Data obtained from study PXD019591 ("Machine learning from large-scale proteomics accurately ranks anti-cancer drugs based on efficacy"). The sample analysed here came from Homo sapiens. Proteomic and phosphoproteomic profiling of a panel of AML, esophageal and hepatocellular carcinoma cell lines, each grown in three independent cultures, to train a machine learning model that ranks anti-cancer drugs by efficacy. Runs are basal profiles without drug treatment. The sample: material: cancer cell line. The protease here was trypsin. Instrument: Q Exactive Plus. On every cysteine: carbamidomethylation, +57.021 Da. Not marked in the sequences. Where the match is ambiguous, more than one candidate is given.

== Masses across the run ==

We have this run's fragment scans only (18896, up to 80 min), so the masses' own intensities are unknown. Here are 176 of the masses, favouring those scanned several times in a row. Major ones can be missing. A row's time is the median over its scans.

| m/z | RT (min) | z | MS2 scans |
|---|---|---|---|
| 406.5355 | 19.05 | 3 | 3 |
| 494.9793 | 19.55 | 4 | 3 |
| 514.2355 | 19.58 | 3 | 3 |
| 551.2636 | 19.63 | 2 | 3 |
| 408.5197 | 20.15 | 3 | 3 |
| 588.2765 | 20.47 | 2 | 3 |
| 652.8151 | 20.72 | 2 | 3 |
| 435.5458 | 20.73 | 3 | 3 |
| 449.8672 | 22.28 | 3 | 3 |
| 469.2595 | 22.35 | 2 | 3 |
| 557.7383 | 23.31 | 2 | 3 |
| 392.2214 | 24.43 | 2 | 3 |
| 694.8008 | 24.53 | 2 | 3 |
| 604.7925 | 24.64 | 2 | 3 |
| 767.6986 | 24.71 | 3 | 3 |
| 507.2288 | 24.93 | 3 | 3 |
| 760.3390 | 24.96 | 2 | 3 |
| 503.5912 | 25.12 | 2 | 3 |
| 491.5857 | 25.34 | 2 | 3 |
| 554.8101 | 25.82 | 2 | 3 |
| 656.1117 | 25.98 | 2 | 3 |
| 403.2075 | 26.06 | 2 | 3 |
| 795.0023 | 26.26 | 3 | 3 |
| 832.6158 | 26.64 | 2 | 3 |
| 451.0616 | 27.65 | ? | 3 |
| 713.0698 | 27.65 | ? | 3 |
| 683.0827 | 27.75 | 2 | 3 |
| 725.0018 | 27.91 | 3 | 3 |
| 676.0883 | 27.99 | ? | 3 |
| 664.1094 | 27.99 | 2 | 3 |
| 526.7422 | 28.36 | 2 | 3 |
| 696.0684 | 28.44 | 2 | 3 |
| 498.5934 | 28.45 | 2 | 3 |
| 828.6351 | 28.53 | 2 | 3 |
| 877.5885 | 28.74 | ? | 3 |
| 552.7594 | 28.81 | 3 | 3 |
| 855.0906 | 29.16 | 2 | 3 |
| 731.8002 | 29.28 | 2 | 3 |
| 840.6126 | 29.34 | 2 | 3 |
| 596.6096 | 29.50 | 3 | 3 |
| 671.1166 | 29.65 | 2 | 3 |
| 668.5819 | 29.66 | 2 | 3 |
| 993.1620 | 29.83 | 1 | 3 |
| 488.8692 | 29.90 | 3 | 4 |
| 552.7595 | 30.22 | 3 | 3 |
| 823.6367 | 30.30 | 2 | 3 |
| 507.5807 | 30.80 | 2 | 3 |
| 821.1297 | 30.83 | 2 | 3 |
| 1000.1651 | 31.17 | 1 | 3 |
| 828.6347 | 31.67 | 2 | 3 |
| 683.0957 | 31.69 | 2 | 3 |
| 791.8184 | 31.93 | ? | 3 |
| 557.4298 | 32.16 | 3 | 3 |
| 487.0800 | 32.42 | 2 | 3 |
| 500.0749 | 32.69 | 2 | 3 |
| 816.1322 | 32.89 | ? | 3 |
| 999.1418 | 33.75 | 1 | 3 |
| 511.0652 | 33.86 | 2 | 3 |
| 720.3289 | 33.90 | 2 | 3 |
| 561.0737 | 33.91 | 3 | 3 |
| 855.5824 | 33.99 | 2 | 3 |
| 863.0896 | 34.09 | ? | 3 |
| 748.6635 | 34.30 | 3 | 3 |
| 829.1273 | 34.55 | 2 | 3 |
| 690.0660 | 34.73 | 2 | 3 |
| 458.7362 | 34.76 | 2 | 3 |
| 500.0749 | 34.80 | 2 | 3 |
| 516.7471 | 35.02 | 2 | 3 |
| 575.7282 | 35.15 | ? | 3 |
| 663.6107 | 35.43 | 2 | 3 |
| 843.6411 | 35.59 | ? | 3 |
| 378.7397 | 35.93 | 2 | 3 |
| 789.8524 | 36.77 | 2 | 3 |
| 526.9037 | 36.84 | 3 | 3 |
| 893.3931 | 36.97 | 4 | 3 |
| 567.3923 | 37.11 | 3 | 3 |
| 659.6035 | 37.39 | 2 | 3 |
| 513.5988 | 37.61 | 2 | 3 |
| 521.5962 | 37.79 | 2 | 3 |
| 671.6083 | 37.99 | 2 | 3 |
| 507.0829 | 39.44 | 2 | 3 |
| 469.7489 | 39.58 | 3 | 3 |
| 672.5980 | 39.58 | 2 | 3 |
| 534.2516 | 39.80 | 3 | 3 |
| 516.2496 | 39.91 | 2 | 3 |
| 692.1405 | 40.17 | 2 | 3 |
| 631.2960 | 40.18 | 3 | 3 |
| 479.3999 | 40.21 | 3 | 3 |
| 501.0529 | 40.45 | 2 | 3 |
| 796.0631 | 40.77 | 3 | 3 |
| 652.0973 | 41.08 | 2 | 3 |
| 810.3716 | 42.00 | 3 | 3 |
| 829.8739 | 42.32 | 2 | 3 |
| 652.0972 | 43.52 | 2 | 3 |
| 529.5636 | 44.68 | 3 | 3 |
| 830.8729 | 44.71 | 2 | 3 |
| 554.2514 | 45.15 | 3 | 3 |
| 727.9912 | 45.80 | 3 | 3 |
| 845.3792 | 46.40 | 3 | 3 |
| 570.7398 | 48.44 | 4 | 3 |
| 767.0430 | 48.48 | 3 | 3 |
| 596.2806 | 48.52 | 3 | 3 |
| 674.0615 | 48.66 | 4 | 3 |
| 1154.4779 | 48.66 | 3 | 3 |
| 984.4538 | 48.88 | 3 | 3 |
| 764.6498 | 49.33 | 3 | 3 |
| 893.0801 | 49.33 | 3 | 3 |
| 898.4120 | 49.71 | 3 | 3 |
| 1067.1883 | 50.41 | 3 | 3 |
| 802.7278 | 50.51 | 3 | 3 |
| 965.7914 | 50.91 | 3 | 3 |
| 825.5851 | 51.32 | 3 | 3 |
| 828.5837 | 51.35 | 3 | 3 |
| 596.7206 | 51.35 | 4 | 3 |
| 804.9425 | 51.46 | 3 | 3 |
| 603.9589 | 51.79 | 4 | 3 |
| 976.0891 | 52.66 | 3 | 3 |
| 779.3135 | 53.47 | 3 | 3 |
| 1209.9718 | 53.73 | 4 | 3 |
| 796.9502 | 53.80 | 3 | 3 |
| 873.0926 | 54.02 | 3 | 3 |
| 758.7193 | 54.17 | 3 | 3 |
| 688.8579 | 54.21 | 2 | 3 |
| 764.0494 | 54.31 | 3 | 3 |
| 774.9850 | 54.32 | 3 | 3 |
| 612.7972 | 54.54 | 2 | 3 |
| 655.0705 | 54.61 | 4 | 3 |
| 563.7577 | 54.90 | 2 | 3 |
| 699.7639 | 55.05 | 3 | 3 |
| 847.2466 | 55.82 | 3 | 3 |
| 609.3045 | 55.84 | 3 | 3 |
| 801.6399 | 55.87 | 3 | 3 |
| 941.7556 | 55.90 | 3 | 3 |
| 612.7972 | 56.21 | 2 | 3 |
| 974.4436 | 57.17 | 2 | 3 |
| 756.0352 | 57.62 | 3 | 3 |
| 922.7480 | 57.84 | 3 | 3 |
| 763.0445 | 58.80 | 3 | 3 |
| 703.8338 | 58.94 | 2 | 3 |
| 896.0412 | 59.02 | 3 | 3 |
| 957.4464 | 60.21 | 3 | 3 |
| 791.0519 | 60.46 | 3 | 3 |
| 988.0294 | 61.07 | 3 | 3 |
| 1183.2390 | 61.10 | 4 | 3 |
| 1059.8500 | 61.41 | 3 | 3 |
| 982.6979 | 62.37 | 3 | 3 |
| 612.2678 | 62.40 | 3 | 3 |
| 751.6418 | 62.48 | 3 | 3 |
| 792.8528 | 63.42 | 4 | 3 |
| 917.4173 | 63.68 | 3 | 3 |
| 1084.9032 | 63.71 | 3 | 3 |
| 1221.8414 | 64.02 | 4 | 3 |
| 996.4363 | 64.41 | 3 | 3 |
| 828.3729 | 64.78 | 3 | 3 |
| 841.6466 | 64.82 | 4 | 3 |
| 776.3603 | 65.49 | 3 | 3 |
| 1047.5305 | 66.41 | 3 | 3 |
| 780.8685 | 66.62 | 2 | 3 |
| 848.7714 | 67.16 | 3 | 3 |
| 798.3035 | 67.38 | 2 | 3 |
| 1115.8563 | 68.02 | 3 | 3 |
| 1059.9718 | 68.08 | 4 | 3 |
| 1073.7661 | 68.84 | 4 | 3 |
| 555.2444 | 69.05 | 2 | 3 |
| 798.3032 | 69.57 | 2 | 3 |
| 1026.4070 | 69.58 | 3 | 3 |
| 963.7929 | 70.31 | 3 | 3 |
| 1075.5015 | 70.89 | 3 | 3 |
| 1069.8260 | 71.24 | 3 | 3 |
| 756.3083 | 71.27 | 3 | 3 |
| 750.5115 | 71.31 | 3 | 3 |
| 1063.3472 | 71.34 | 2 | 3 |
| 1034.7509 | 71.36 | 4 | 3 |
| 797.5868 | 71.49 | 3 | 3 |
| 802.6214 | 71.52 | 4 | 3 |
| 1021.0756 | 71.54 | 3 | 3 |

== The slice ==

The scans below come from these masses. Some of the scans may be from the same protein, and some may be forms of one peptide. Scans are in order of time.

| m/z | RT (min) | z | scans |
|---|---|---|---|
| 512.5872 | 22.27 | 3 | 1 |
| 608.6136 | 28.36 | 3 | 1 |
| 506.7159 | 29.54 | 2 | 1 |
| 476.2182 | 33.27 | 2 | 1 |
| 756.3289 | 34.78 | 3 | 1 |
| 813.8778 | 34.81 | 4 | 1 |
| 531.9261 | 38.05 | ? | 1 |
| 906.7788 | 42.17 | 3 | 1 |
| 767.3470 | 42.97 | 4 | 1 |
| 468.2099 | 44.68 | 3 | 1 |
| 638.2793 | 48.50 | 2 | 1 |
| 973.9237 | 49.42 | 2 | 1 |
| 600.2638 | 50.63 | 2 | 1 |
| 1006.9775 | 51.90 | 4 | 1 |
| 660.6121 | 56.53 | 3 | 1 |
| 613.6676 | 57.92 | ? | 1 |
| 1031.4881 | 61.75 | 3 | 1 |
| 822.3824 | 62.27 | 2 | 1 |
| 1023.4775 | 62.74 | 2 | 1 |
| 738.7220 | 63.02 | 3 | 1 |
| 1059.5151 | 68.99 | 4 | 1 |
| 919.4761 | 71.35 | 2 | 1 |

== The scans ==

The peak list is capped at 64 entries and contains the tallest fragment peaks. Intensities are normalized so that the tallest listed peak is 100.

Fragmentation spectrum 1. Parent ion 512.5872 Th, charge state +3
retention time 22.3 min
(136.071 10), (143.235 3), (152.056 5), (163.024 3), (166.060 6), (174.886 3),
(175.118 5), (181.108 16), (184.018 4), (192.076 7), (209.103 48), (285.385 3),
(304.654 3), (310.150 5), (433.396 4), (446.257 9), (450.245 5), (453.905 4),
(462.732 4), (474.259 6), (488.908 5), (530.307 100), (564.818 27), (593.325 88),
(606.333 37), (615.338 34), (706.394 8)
Putative peptide: AHTS[Phospho]PAPAPRPTPR, probability 90%
From: Arf-GAP with Rho-GAP domain, ANK repeat and PH domain-containing protein 1 (ARAP1, Q96P48)
Labelled peaks: 530.307: y10++, 209.103: b2, 615.338: y12-H3PO4++, 564.818: y11-H3PO4++, 181.108: a2, 446.257: y8++, 706.394: y6-NH3, 310.150: b3, 488.908: y13+++, 175.118: y1

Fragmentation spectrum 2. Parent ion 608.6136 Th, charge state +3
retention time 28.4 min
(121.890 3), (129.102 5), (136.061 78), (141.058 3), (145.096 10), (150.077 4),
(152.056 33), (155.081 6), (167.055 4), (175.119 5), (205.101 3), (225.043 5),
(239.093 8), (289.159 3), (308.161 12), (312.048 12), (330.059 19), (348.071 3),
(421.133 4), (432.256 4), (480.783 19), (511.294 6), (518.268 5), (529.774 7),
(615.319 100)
Putative peptide: AT[Phospho]EGQGSEQKIPGATNR, probability 65%; ATEGQGS[Phospho]EQKIPGATNR, probability 25%
The fragments leave the site open.
From: Antithrombin-III (SERPINC1, P41361, Bos taurus), a common contaminant
Labelled peaks for the first candidate: 615.319: y6, 308.161: y6++, 155.081: b2-H3PO4, 175.119: y1, 518.268: y5, 289.159: y2

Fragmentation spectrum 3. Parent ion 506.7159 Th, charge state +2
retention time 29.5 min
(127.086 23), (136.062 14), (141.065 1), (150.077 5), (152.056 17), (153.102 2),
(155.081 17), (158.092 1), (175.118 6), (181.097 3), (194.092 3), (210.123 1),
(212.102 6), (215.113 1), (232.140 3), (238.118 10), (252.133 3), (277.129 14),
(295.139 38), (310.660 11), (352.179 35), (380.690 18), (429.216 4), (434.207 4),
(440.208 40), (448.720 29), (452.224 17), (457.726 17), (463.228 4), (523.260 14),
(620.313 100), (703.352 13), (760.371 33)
Putative peptide: GPGT[Phospho]PAGYGR, probability 99%
From: Splicing factor, proline- and glutamine-rich (SFPQ, P23246)
Labelled peaks: 620.313: y6, 295.139: b4-H3PO4, 352.179: y7-H3PO4++, 760.371: y8-H3PO4, 127.086: a2, 380.690: y8-H3PO4++, 452.224: y4, 155.081: b2, 457.726: prec-H3PO4++, 523.260: y5, 703.352: y7-H3PO4, 310.660: y6++, 212.102: b3, 175.118: y1, 463.228: b6-H3PO4, 429.216: y9-H3PO4++, 194.092: b3-H2O, 232.140: y2, 158.092: y1-NH3, 215.113: y2-NH3

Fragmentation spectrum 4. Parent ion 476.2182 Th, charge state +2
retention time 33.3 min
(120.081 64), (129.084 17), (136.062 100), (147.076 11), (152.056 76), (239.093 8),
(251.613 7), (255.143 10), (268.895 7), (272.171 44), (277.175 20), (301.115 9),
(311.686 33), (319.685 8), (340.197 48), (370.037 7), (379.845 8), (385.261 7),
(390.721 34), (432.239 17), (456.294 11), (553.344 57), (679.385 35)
Putative peptide: SSGS[Phospho]PALPR, probability 99%
From: Tyrosine-protein kinase ABL2 (ABL2, P42684)
Labelled peaks: 553.344: y5, 340.197: y7-H3PO4++, 272.171: y2, 679.385: y7-H3PO4, 311.686: y6-H3PO4++, 277.175: y5++, 147.076: a2, 456.294: y4, 255.143: y2-NH3, 301.115: b4-H3PO4, 385.261: y3

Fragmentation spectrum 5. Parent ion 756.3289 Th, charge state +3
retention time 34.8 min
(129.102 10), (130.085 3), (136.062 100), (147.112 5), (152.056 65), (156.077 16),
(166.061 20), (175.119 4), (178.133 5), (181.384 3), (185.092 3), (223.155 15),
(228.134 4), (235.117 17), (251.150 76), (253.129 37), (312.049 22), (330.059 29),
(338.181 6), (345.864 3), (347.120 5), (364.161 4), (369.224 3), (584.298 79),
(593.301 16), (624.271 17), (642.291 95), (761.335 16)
Putative peptide: LHSDSGISVDSQS[Phospho]LHDQQPH, probability 25%; LHSDSGISVDS[Phospho]QSLHDQQPH, probability 25%; LHSDSGIS[Phospho]VDSQSLHDQQPH, probability 20%; LHSDS[Phospho]GISVDSQSLHDQQPH, probability 15%
The fragments leave the site open.
From: Tumor necrosis factor receptor superfamily member 16 (NGFR, P08138)
Labelled peaks for the first candidate: 251.150: b2, 253.129: y2, 624.271: y5, 235.117: y2-H2O, 156.077: y1, 761.335: y6, 223.155: a2, 338.181: b3, 347.120: internal-SDSG, 364.161: y3-NH3

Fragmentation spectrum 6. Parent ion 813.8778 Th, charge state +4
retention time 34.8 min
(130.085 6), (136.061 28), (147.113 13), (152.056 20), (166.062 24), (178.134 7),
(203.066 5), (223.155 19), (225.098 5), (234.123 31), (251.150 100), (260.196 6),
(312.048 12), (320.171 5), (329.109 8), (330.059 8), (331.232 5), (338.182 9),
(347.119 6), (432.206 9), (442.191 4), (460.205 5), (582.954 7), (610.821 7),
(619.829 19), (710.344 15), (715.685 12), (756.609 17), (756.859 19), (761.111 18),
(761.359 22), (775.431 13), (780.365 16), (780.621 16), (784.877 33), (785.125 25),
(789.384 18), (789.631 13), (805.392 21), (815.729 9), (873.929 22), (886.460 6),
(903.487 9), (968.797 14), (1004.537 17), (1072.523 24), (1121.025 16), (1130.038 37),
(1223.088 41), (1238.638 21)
Putative peptide: LHSDSGISVDS[Phospho]QSLHDQQPHTQTASGQALK, probability 50%; LHSDSGISVDSQS[Phospho]LHDQQPHTQTASGQALK, probability 35%
The fragments leave the site open.
From: Tumor necrosis factor receptor superfamily member 16 (NGFR, P08138)
Labelled peaks for the first candidate: 251.150: b2, 1223.088: y23-H3PO4++, 1130.038: y21-H3PO4++, 1072.523: y20-H3PO4++, 873.929: y16++, 805.392: y15++, 1238.638: y12, 619.829: y12++, 223.155: a2, 789.384: prec-H3PO4++++, 1004.537: y10, 710.344: b7, 775.431: y8, 789.631: prec-H3PO4++++ iso1, 147.113: y1, 903.487: y9, 338.182: b3, 582.954: y16+++, 610.821: y12-H2O++, 260.196: y2, 130.085: y1-NH3, 886.460: y9-NH3, 347.119: internal-SDSG, 225.098: internal-HS, 331.232: y3, 203.066: internal-SD, 320.171: b3-H2O

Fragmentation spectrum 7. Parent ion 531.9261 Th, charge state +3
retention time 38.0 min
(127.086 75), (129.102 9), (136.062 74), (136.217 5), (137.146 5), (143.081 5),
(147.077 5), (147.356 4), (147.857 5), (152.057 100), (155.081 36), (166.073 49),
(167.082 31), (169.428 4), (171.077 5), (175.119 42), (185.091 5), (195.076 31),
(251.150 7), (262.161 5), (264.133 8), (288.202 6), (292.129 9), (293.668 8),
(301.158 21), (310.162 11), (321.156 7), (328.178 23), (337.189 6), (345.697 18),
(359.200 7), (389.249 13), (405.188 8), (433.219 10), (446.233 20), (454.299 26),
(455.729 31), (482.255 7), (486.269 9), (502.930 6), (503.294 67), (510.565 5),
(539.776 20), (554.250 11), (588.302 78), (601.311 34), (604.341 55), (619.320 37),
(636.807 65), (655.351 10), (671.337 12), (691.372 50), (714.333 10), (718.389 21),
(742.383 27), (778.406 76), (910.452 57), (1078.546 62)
Putative peptide: S[Phospho]PTHLTVSSTNTLR, probability 90%
From: Probable JmjC domain-containing histone demethylation protein 2C (JMJD1C, Q15652)
Labelled peaks: 778.406: y7, 503.294: y4, 604.341: y5, 691.372: y6, 175.119: y1, 619.320: b6-H3PO4, 167.082: b2-H3PO4, 718.389: b7-H3PO4, 389.249: y3, 310.162: b6-H3PO4++, 486.269: y4-NH3, 405.188: b4-H3PO4, 293.668: y5-H2O++, 288.202: y2, 337.189: y6-H2O++

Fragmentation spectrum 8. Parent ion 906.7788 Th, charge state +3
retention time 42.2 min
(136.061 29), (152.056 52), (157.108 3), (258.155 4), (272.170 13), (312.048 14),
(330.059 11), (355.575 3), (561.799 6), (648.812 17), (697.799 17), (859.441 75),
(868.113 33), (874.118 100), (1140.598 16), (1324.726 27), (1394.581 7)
Putative peptide: RLGPLSAEGTTGLAPAGQTS[Phospho]EESRPR, probability 25%; RLGPLSAEGTTGLAPAGQTSEES[Phospho]RPR, probability 20%; RLGPLSAEGTTGLAPAGQT[Phospho]SEESRPR, probability 15%
The fragments leave the site open.
From: Putative tenascin-XA (TNXA, Q16473) (or a close relative), if the peptide is right
Labelled peaks for the first candidate: 874.118: prec-H3PO4+++, 1324.726: b14, 648.812: y12-H3PO4++, 697.799: y12++, 1140.598: b12, 272.170: y2, 1394.581: y12, 561.799: b12-H2O++, 258.155: y4++, 157.108: y1-H2O

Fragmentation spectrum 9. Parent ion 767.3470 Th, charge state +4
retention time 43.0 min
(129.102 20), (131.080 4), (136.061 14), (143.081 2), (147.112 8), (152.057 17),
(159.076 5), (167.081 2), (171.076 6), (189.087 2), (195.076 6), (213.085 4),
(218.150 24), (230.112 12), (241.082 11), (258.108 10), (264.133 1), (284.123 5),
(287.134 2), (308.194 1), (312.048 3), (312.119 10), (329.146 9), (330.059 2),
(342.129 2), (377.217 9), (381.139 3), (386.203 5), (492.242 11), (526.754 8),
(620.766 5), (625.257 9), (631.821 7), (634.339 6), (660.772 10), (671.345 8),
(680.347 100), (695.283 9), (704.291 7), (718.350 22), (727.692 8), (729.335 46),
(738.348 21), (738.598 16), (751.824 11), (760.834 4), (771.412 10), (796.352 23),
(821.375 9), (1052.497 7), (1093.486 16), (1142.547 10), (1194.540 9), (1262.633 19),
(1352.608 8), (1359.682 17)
Putative peptide: QEASTGQSPEDHASLAPPLS[Phospho]PDHSSLEAK, probability 90%
From: Nestin (NES, P48681)
Labelled peaks: 680.347: y13-H3PO4++, 729.335: y13++, 218.150: y2, 796.352: b16-H2O++, 129.102: y1-H2O, 1262.633: y12-H3PO4, 1359.682: y13-H3PO4, 230.112: a2, 492.242: y9++, 241.082: b2-NH3, 660.772: b13-H2O++, 258.108: b2, 312.119: b3-NH3, 625.257: b12-H2O++, 329.146: b3, 526.754: y10-H3PO4++, 147.112: y1, 704.291: b14-H2O++, 631.821: y12-H3PO4++, 1052.497: y10-H3PO4, 634.339: y6, 171.076: internal-ST-H2O, 386.203: y7++, 159.076: internal-AS, 131.080: internal-AS-CO, 760.834: b15-H2O++, 213.085: internal-PD, 189.087: internal-ST, 342.129: internal-PED, 287.134: internal-TGQ, 308.194: internal-PPL

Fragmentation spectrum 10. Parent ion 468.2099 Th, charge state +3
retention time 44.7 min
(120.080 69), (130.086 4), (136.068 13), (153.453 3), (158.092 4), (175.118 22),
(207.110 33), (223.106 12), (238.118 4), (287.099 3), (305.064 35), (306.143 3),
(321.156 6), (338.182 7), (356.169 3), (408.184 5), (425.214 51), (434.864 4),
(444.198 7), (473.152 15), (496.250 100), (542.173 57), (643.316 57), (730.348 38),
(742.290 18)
Putative peptide: HS[Phospho]PASLSFASYR, probability 99%
From: Protein mono-ADP-ribosyltransferase PARP4 (PARP4, Q9UKK3)
Labelled peaks: 496.250: y4, 120.080: immonium F, 542.173: b5-H2O, 643.316: y5, 425.214: y3, 730.348: y6, 305.064: b2, 175.118: y1, 742.290: b7-H2O, 473.152: b4, 338.182: y2, 321.156: y2-NH3, 408.184: y3-NH3, 158.092: y1-NH3, 306.143: internal-SFA

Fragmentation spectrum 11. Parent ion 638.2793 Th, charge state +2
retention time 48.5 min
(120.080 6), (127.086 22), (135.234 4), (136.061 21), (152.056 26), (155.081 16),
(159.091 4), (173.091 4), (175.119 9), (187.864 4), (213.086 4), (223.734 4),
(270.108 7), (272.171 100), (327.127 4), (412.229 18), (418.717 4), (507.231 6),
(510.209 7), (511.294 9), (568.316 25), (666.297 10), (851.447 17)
Putative peptide: GPDGPWGVGT[Phospho]PR, probability 99%
From: Rho guanine nucleotide exchange factor 40 (ARHGEF40, Q8TER5)
Labelled peaks: 272.171: y2, 568.316: y6-H3PO4, 127.086: a2, 412.229: y4-H3PO4, 851.447: y8-H3PO4, 155.081: b2, 666.297: y6, 175.119: y1, 511.294: y5-H3PO4, 270.108: b3, 510.209: y4, 213.086: internal-PD, 159.091: immonium W, 327.127: b4

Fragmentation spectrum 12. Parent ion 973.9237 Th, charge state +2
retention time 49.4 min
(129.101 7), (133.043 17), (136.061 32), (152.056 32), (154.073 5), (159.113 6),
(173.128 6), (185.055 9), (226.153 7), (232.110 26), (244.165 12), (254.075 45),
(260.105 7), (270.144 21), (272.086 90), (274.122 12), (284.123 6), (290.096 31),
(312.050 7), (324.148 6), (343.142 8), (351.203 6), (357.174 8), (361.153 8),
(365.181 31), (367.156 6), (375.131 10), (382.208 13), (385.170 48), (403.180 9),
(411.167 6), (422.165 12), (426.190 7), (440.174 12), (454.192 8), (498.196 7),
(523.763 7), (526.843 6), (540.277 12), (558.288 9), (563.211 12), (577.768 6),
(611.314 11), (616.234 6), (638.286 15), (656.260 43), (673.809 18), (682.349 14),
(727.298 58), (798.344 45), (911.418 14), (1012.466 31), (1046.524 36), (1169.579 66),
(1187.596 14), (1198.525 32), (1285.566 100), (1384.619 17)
Putative peptide: DSSLCVSGETLAAGTSS[Phospho]PK, probability 90%; DSSLCVSGETLAAGTS[Phospho]SPK, probability 5%
The fragments leave the site open.
From: TATA element modulatory factor (TMF1, P82094)
Labelled peaks for the first candidate: 1285.566: y13, 272.086: b3-H2O, 727.298: y7, 385.170: b4-H2O, 798.344: y8, 656.260: y6, 1198.525: y12, 1012.466: y10, 290.096: b3, 232.110: internal-CV-CO, 133.043: immonium C(cam), 1384.619: y14, 911.418: y9, 1187.596: y13-H3PO4, 244.165: y2, 274.122: internal-LC, 563.211: b5, 558.288: y6-H3PO4, 403.180: b4, 185.055: b2-H2O, 343.142: internal-SLC-H2O, 361.153: internal-SLC, 260.105: internal-CV, 498.196: y4, 129.101: y1-H2O, 226.153: y2-H2O, 411.167: y3

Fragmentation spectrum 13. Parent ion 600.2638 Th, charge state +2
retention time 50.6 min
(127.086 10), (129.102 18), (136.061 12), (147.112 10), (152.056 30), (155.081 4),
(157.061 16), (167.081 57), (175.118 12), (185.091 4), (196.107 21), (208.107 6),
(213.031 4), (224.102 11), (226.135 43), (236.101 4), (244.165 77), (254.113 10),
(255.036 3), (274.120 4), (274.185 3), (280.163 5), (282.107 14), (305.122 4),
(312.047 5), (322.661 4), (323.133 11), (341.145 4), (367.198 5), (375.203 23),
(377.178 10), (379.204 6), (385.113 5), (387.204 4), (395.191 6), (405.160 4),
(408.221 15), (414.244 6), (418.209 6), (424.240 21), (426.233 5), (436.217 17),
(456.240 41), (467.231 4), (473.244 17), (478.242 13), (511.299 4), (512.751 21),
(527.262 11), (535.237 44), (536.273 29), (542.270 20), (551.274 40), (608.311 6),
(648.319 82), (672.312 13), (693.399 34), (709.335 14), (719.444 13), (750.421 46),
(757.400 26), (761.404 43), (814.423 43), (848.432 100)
Putative peptide: SS[Phospho]PSIICMPK, probability 65%; S[Phospho]SPSIICMPK, probability 35%
The fragments leave the site open.
From: CCR4-NOT transcription complex subunit 2 (CNOT2, Q9NZN8)
Labelled peaks for the first candidate: 848.432: y7, 648.319: y5, 244.165: y2, 535.237: y4, 761.404: y6, 551.274: prec-H3PO4++, 375.203: y3, 129.102: y1-H2O, 473.244: y8++, 157.061: b2-H3PO4, 147.112: y1, 254.113: b3-H3PO4, 341.145: b4-H3PO4, 405.160: internal-ICM, 387.204: internal-IIC, 255.036: b2

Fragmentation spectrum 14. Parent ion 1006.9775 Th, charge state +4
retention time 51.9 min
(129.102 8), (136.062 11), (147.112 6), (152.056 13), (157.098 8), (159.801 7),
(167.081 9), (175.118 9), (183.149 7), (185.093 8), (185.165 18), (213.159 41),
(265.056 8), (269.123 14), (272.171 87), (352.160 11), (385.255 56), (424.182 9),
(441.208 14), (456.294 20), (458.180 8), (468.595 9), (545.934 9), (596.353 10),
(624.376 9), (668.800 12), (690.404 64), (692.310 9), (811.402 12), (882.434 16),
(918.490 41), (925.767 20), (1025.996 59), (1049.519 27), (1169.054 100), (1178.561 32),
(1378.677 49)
Putative peptide: IVVGSSVAPGNTAPS[Phospho]PSSPTSPTSDATTSLEMNNPHAIPR, probability 35%; IVVGSSVAPGNTAPSPSS[Phospho]PTSPTSDATTSLEMNNPHAIPR, probability 20%; IVVGSS[Phospho]VAPGNTAPSPSSPTSPTSDATTSLEMNNPHAIPR, probability 10%; IVVGS[Phospho]SVAPGNTAPSPSSPTSPTSDATTSLEMNNPHAIPR, probability 10%
The fragments leave the site open.
From: Protein numb homolog (NUMB, P49757), if the peptide is right
Labelled peaks for the first candidate: 1169.054: y22++, 272.171: y2, 690.404: y6, 385.255: y3, 1378.677: y12, 213.159: b2, 918.490: y8, 1178.561: y10, 1049.519: y9, 456.294: y4, 185.165: a2, 269.123: internal-PGN, 441.208: internal-PGNTA, 167.081: internal-PS-H2O, 175.118: y1, 624.376: b7-H2O, 157.098: internal-VG, 265.056: internal-PS[Phospho], 129.102: internal-VG-CO, 185.093: internal-PS

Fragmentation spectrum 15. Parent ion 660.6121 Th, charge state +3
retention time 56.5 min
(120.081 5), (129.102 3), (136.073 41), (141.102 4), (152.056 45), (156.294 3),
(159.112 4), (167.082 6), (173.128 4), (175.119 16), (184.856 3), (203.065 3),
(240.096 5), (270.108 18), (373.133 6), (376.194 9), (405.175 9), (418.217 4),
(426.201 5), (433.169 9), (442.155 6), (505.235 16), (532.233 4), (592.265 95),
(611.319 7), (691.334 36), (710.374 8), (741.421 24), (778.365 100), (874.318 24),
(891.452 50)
Putative peptide: DSSTS[Phospho]PGDYVLSVSENSR, probability 50%; DSS[Phospho]TSPGDYVLSVSENSR, probability 15%; DSST[Phospho]SPGDYVLSVSENSR, probability 15%; DSSTSPGDY[Phospho]VLSVSENSR, probability 5%
The fragments leave the site open.
From: Isoform Crk-I of Adapter molecule crk (CRK, P46108-2) (or a close relative)
Labelled peaks for the first candidate: 778.365: y7, 592.265: y5, 891.452: y8, 136.073: immonium Y, 691.334: y6, 270.108: internal-PGD, 505.235: y4, 175.119: y1, 433.169: internal-PGDY, 376.194: y3, 373.133: b4-H2O, 203.065: b2

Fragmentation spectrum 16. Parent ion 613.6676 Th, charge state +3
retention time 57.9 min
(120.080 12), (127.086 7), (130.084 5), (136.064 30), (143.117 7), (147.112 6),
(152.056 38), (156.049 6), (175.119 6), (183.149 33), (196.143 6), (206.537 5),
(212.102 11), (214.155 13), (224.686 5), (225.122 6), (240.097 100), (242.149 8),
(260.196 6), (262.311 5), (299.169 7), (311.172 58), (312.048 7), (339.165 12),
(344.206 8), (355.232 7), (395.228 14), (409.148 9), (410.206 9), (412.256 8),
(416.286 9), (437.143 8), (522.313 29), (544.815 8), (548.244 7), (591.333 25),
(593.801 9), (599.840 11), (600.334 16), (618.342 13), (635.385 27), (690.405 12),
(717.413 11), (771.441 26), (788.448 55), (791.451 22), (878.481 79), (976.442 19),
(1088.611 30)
Putative peptide: QLLGLQPISTVS[Phospho]PLHR, probability 99%
From: Protein mono-ADP-ribosyltransferase PARP4 (PARP4, Q9UKK3)
Labelled peaks: 878.481: y8-H3PO4, 1088.611: y10-H3PO4, 522.313: y4, 635.385: b6-H2O, 591.333: y5-H3PO4, 791.451: y7-H3PO4, 976.442: y8, 395.228: b4-NH3, 214.155: a2, 690.405: y6-H3PO4, 593.801: y10++, 544.815: y10-H3PO4++, 242.149: b2, 412.256: b4, 355.232: b3, 299.169: internal-GLQ, 225.122: b2-NH3, 175.119: y1

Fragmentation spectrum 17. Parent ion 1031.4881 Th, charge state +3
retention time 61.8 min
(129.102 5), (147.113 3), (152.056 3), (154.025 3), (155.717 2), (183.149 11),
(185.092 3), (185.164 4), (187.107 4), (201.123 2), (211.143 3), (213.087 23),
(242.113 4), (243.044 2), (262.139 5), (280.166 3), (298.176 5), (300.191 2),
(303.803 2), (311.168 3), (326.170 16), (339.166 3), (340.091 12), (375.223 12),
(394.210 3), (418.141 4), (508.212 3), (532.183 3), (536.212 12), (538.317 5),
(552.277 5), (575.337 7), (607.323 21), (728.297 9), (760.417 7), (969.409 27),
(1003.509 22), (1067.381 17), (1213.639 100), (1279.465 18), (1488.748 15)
Putative peptide: SAT[Phospho]PVNCEQPDILVSSTPINEGQTVLDK, probability 75%; S[Phospho]ATPVNCEQPDILVSSTPINEGQTVLDK, probability 25%
The fragments leave the site open.
From: TATA element modulatory factor (TMF1, P82094)
Labelled peaks for the first candidate: 1213.639: y11, 969.409: b9-H3PO4, 213.087: internal-PD, 1003.509: y9, 607.323: y11++, 1279.465: b11, 1067.381: b9, 326.170: internal-PDI, 1488.748: y14, 536.212: b5, 340.091: b3, 375.223: y3, 183.149: internal-PI-CO, 728.297: internal-PVNCEQ, 760.417: y7, 575.337: y5, 552.277: b6-H3PO4, 129.102: y1-H2O, 262.139: y2, 418.141: internal-CEQ, 187.107: internal-VS, 242.113: b3-H3PO4, 532.183: internal-NCEQ, 147.113: y1, 508.212: a5, 311.168: internal-PVN, 339.166: b4-H3PO4, 211.143: internal-PI, 185.092: internal-PD-CO, 300.191: internal-LVS, 201.123: internal-TV

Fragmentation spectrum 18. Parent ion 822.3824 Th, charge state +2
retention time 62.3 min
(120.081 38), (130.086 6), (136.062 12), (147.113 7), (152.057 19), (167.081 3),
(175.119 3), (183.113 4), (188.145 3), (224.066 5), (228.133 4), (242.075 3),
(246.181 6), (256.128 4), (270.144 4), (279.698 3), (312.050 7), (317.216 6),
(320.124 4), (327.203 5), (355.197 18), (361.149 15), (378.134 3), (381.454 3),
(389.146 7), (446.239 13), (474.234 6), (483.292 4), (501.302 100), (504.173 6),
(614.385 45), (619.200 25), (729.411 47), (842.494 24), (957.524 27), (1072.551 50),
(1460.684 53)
Putative peptide: LS[Phospho]SGFDDIDLPSAVK, probability 75%; LSS[Phospho]GFDDIDLPSAVK, probability 25%
The fragments leave the site open.
From: Plakophilin-3 (PKP3, Q9Y446)
Labelled peaks for the first candidate: 501.302: y5, 1072.551: y10, 729.411: y7, 614.385: y6, 120.081: immonium F, 957.524: y9, 842.494: y8, 355.197: internal-PSAV, 147.113: y1, 474.234: b5-H3PO4, 246.181: y2, 317.216: y3, 130.086: y1-NH3, 270.144: b3-H3PO4, 320.124: internal-GFD, 483.292: y5-H2O, 256.128: internal-PSA, 183.113: b2-H3PO4

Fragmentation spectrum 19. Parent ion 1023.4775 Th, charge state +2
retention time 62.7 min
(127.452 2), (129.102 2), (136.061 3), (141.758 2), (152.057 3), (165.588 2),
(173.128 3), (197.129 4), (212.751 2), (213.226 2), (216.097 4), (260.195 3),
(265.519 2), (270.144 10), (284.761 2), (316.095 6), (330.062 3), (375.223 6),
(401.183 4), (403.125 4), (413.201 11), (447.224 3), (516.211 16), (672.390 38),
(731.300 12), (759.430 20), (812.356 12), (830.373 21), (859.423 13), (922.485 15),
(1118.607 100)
Putative peptide: SLS[Phospho]MDSQVPVYSPSIDLK, probability 50%; S[Phospho]LSMDSQVPVYSPSIDLK, probability 40%; SLSMDS[Phospho]QVPVYSPSIDLK, probability 5%
The fragments leave the site open.
From: Zinc finger and BTB domain-containing protein 21 (ZBTB21, Q9ULJ3)
Labelled peaks for the first candidate: 1118.607: y10, 672.390: y6, 830.373: b8-H3PO4, 516.211: b5-H3PO4, 922.485: y8, 731.300: b7-H3PO4, 413.201: internal-PSID, 270.144: b3-H3PO4, 375.223: y3, 401.183: b4-H3PO4, 197.129: internal-VP, 216.097: internal-SQ, 447.224: internal-PVYS, 173.128: a2, 260.195: y2, 129.102: y1-H2O

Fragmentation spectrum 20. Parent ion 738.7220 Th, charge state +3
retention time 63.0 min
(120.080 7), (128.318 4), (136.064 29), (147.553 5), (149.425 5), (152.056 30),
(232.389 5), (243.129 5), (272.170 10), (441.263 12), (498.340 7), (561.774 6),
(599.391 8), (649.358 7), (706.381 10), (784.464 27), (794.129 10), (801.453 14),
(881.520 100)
Putative peptide: LGAQT[Phospho]PVGVSTLEPGQTLLPR, probability 75%; LGAQTPVGVS[Phospho]TLEPGQTLLPR, probability 5%; LGAQTPVGVST[Phospho]LEPGQTLLPR, probability 5%
The fragments leave the site open.
From: FERM, ARHGEF and pleckstrin domain-containing protein 2 (FARP2, O94887)
Labelled peaks for the first candidate: 881.520: y8, 784.464: y7, 441.263: y8++, 706.381: b8-H3PO4, 272.170: y2, 599.391: y5, 649.358: b7-H3PO4, 498.340: y4

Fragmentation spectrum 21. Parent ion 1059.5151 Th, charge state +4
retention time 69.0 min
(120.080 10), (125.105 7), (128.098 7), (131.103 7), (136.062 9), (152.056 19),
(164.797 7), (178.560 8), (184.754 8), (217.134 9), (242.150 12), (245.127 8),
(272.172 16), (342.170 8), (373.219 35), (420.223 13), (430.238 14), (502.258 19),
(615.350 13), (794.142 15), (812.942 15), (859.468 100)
Putative peptide: VTIQELTAPLLTTAQAKPGETQEEETNS[Phospho]GEEPFIETPR, probability 15%; VTIQELT[Phospho]APLLTTAQAKPGETQEEETNSGEEPFIETPR, probability 5%; VTIQELTAPLLTTAQAKPGETQEEET[Phospho]NSGEEPFIETPR, probability 5%; VTIQELTAPLLT[Phospho]TAQAKPGETQEEETNSGEEPFIETPR, probability 5%
The fragments leave the site open.
From: Beclin-1 (BECN1, Q14457), if the peptide is right
Labelled peaks for the first candidate: 859.468: y7, 373.219: y3, 502.258: y4, 272.172: y2, 430.238: y7++, 615.350: y5, 242.150: internal-IQ, 120.080: immonium F, 217.134: internal-PF-CO, 245.127: internal-PF

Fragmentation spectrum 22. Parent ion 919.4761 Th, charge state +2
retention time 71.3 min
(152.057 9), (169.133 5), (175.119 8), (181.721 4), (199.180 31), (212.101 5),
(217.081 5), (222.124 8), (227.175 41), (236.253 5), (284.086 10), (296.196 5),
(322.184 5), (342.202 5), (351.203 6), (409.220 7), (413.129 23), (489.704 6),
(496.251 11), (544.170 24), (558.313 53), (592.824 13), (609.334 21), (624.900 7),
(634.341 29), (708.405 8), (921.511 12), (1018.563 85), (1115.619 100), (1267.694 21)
Putative peptide: LLLDTS[Phospho]PPGGVVLSSFR, probability 95%
From: Ral guanine nucleotide dissociation stimulator-like 2 (RGL2, O15211)
Labelled peaks: 1115.619: y11, 1018.563: y10, 558.313: y11++, 227.175: b2, 199.180: a2, 609.334: y5, 592.824: y12-H3PO4++, 921.511: y9, 496.251: y4, 708.405: y6, 175.119: y1, 409.220: y3, 342.202: internal-LLD, 217.081: internal-DT, 322.184: y2, 212.101: internal-PGG

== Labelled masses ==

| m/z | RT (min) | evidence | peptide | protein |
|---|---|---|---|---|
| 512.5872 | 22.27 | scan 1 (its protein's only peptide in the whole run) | AHTS[Phospho]PAPAPRPTPR | ARAP1 (rests on one peptide) |
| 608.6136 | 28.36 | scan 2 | AT[Phospho]EGQGSEQKIPGATNR (site uncertain) | SERPINC1 of Bos taurus, a contaminant |
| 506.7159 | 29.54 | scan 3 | GPGT[Phospho]PAGYGR | SFPQ |
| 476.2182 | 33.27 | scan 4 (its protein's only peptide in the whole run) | SSGS[Phospho]PALPR | ABL2 (rests on one peptide) |
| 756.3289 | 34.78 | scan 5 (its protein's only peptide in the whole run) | LHSDSGISVDSQS[Phospho]LHDQQPH (site uncertain) | NGFR (rests on one peptide) |
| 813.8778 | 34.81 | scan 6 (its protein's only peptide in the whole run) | LHSDSGISVDS[Phospho]QSLHDQQPHTQTASGQALK (site uncertain) | NGFR (rests on one peptide) |
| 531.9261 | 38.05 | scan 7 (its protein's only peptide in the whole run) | S[Phospho]PTHLTVSSTNTLR | JMJD1C (rests on one peptide) |
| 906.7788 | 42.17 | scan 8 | RLGPLSAEGTTGLAPAGQTS[Phospho]EESRPR (only a guess) | TNXA (or a close relative), if the peptide is right |
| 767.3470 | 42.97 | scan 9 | QEASTGQSPEDHASLAPPLS[Phospho]PDHSSLEAK | NES |
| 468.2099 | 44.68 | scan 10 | HS[Phospho]PASLSFASYR | PARP4 |
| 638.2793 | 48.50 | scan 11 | GPDGPWGVGT[Phospho]PR | ARHGEF40 |
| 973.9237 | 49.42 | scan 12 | DSSLCVSGETLAAGTSS[Phospho]PK (site uncertain) | TMF1 |
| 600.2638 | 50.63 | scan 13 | SS[Phospho]PSIICMPK (site uncertain) | CNOT2 |
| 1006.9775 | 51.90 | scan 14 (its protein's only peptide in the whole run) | IVVGSSVAPGNTAPS[Phospho]PSSPTSPTSDATTSLEMNNPHAIPR (only a guess) | NUMB, if the peptide is right (rests on one peptide) |
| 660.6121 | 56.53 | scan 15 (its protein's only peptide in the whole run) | DSSTS[Phospho]PGDYVLSVSENSR (site uncertain) | CRK (or a close relative) (rests on one peptide) |
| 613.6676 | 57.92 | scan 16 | QLLGLQPISTVS[Phospho]PLHR | PARP4 |
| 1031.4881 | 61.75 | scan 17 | SAT[Phospho]PVNCEQPDILVSSTPINEGQTVLDK (site uncertain) | TMF1 |
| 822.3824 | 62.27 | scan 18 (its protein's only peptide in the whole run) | LS[Phospho]SGFDDIDLPSAVK (site uncertain) | PKP3 (rests on one peptide) |
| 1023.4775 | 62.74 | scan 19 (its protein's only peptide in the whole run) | SLS[Phospho]MDSQVPVYSPSIDLK (site uncertain) | ZBTB21 (rests on one peptide) |
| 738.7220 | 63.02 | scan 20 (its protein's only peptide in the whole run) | LGAQT[Phospho]PVGVSTLEPGQTLLPR (site uncertain) | FARP2 (rests on one peptide) |
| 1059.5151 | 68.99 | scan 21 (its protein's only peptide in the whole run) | VTIQELTAPLLTTAQAKPGETQEEETNS[Phospho]GEEPFIETPR (only a guess) | BECN1, if the peptide is right (rests on one peptide) |
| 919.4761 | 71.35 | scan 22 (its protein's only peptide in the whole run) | LLLDTS[Phospho]PPGGVVLSSFR | RGL2 (rests on one peptide) |

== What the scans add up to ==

- Scans 5 and 6: 2 peptides of Tumor necrosis factor receptor superfamily member 16 (NGFR, P08138). These scans cover residues 301-330 of its 427 residues.
- Scans 10 and 16: 2 peptides of Protein mono-ADP-ribosyltransferase PARP4 (PARP4, Q9UKK3). These scans cover residues 1334-1345 and 1702-1717 of its 1724 residues.
- Scans 12 and 17: 2 peptides of TATA element modulatory factor (TMF1, P82094). These scans cover residues 154-172 and 399-426 of its 1093 residues.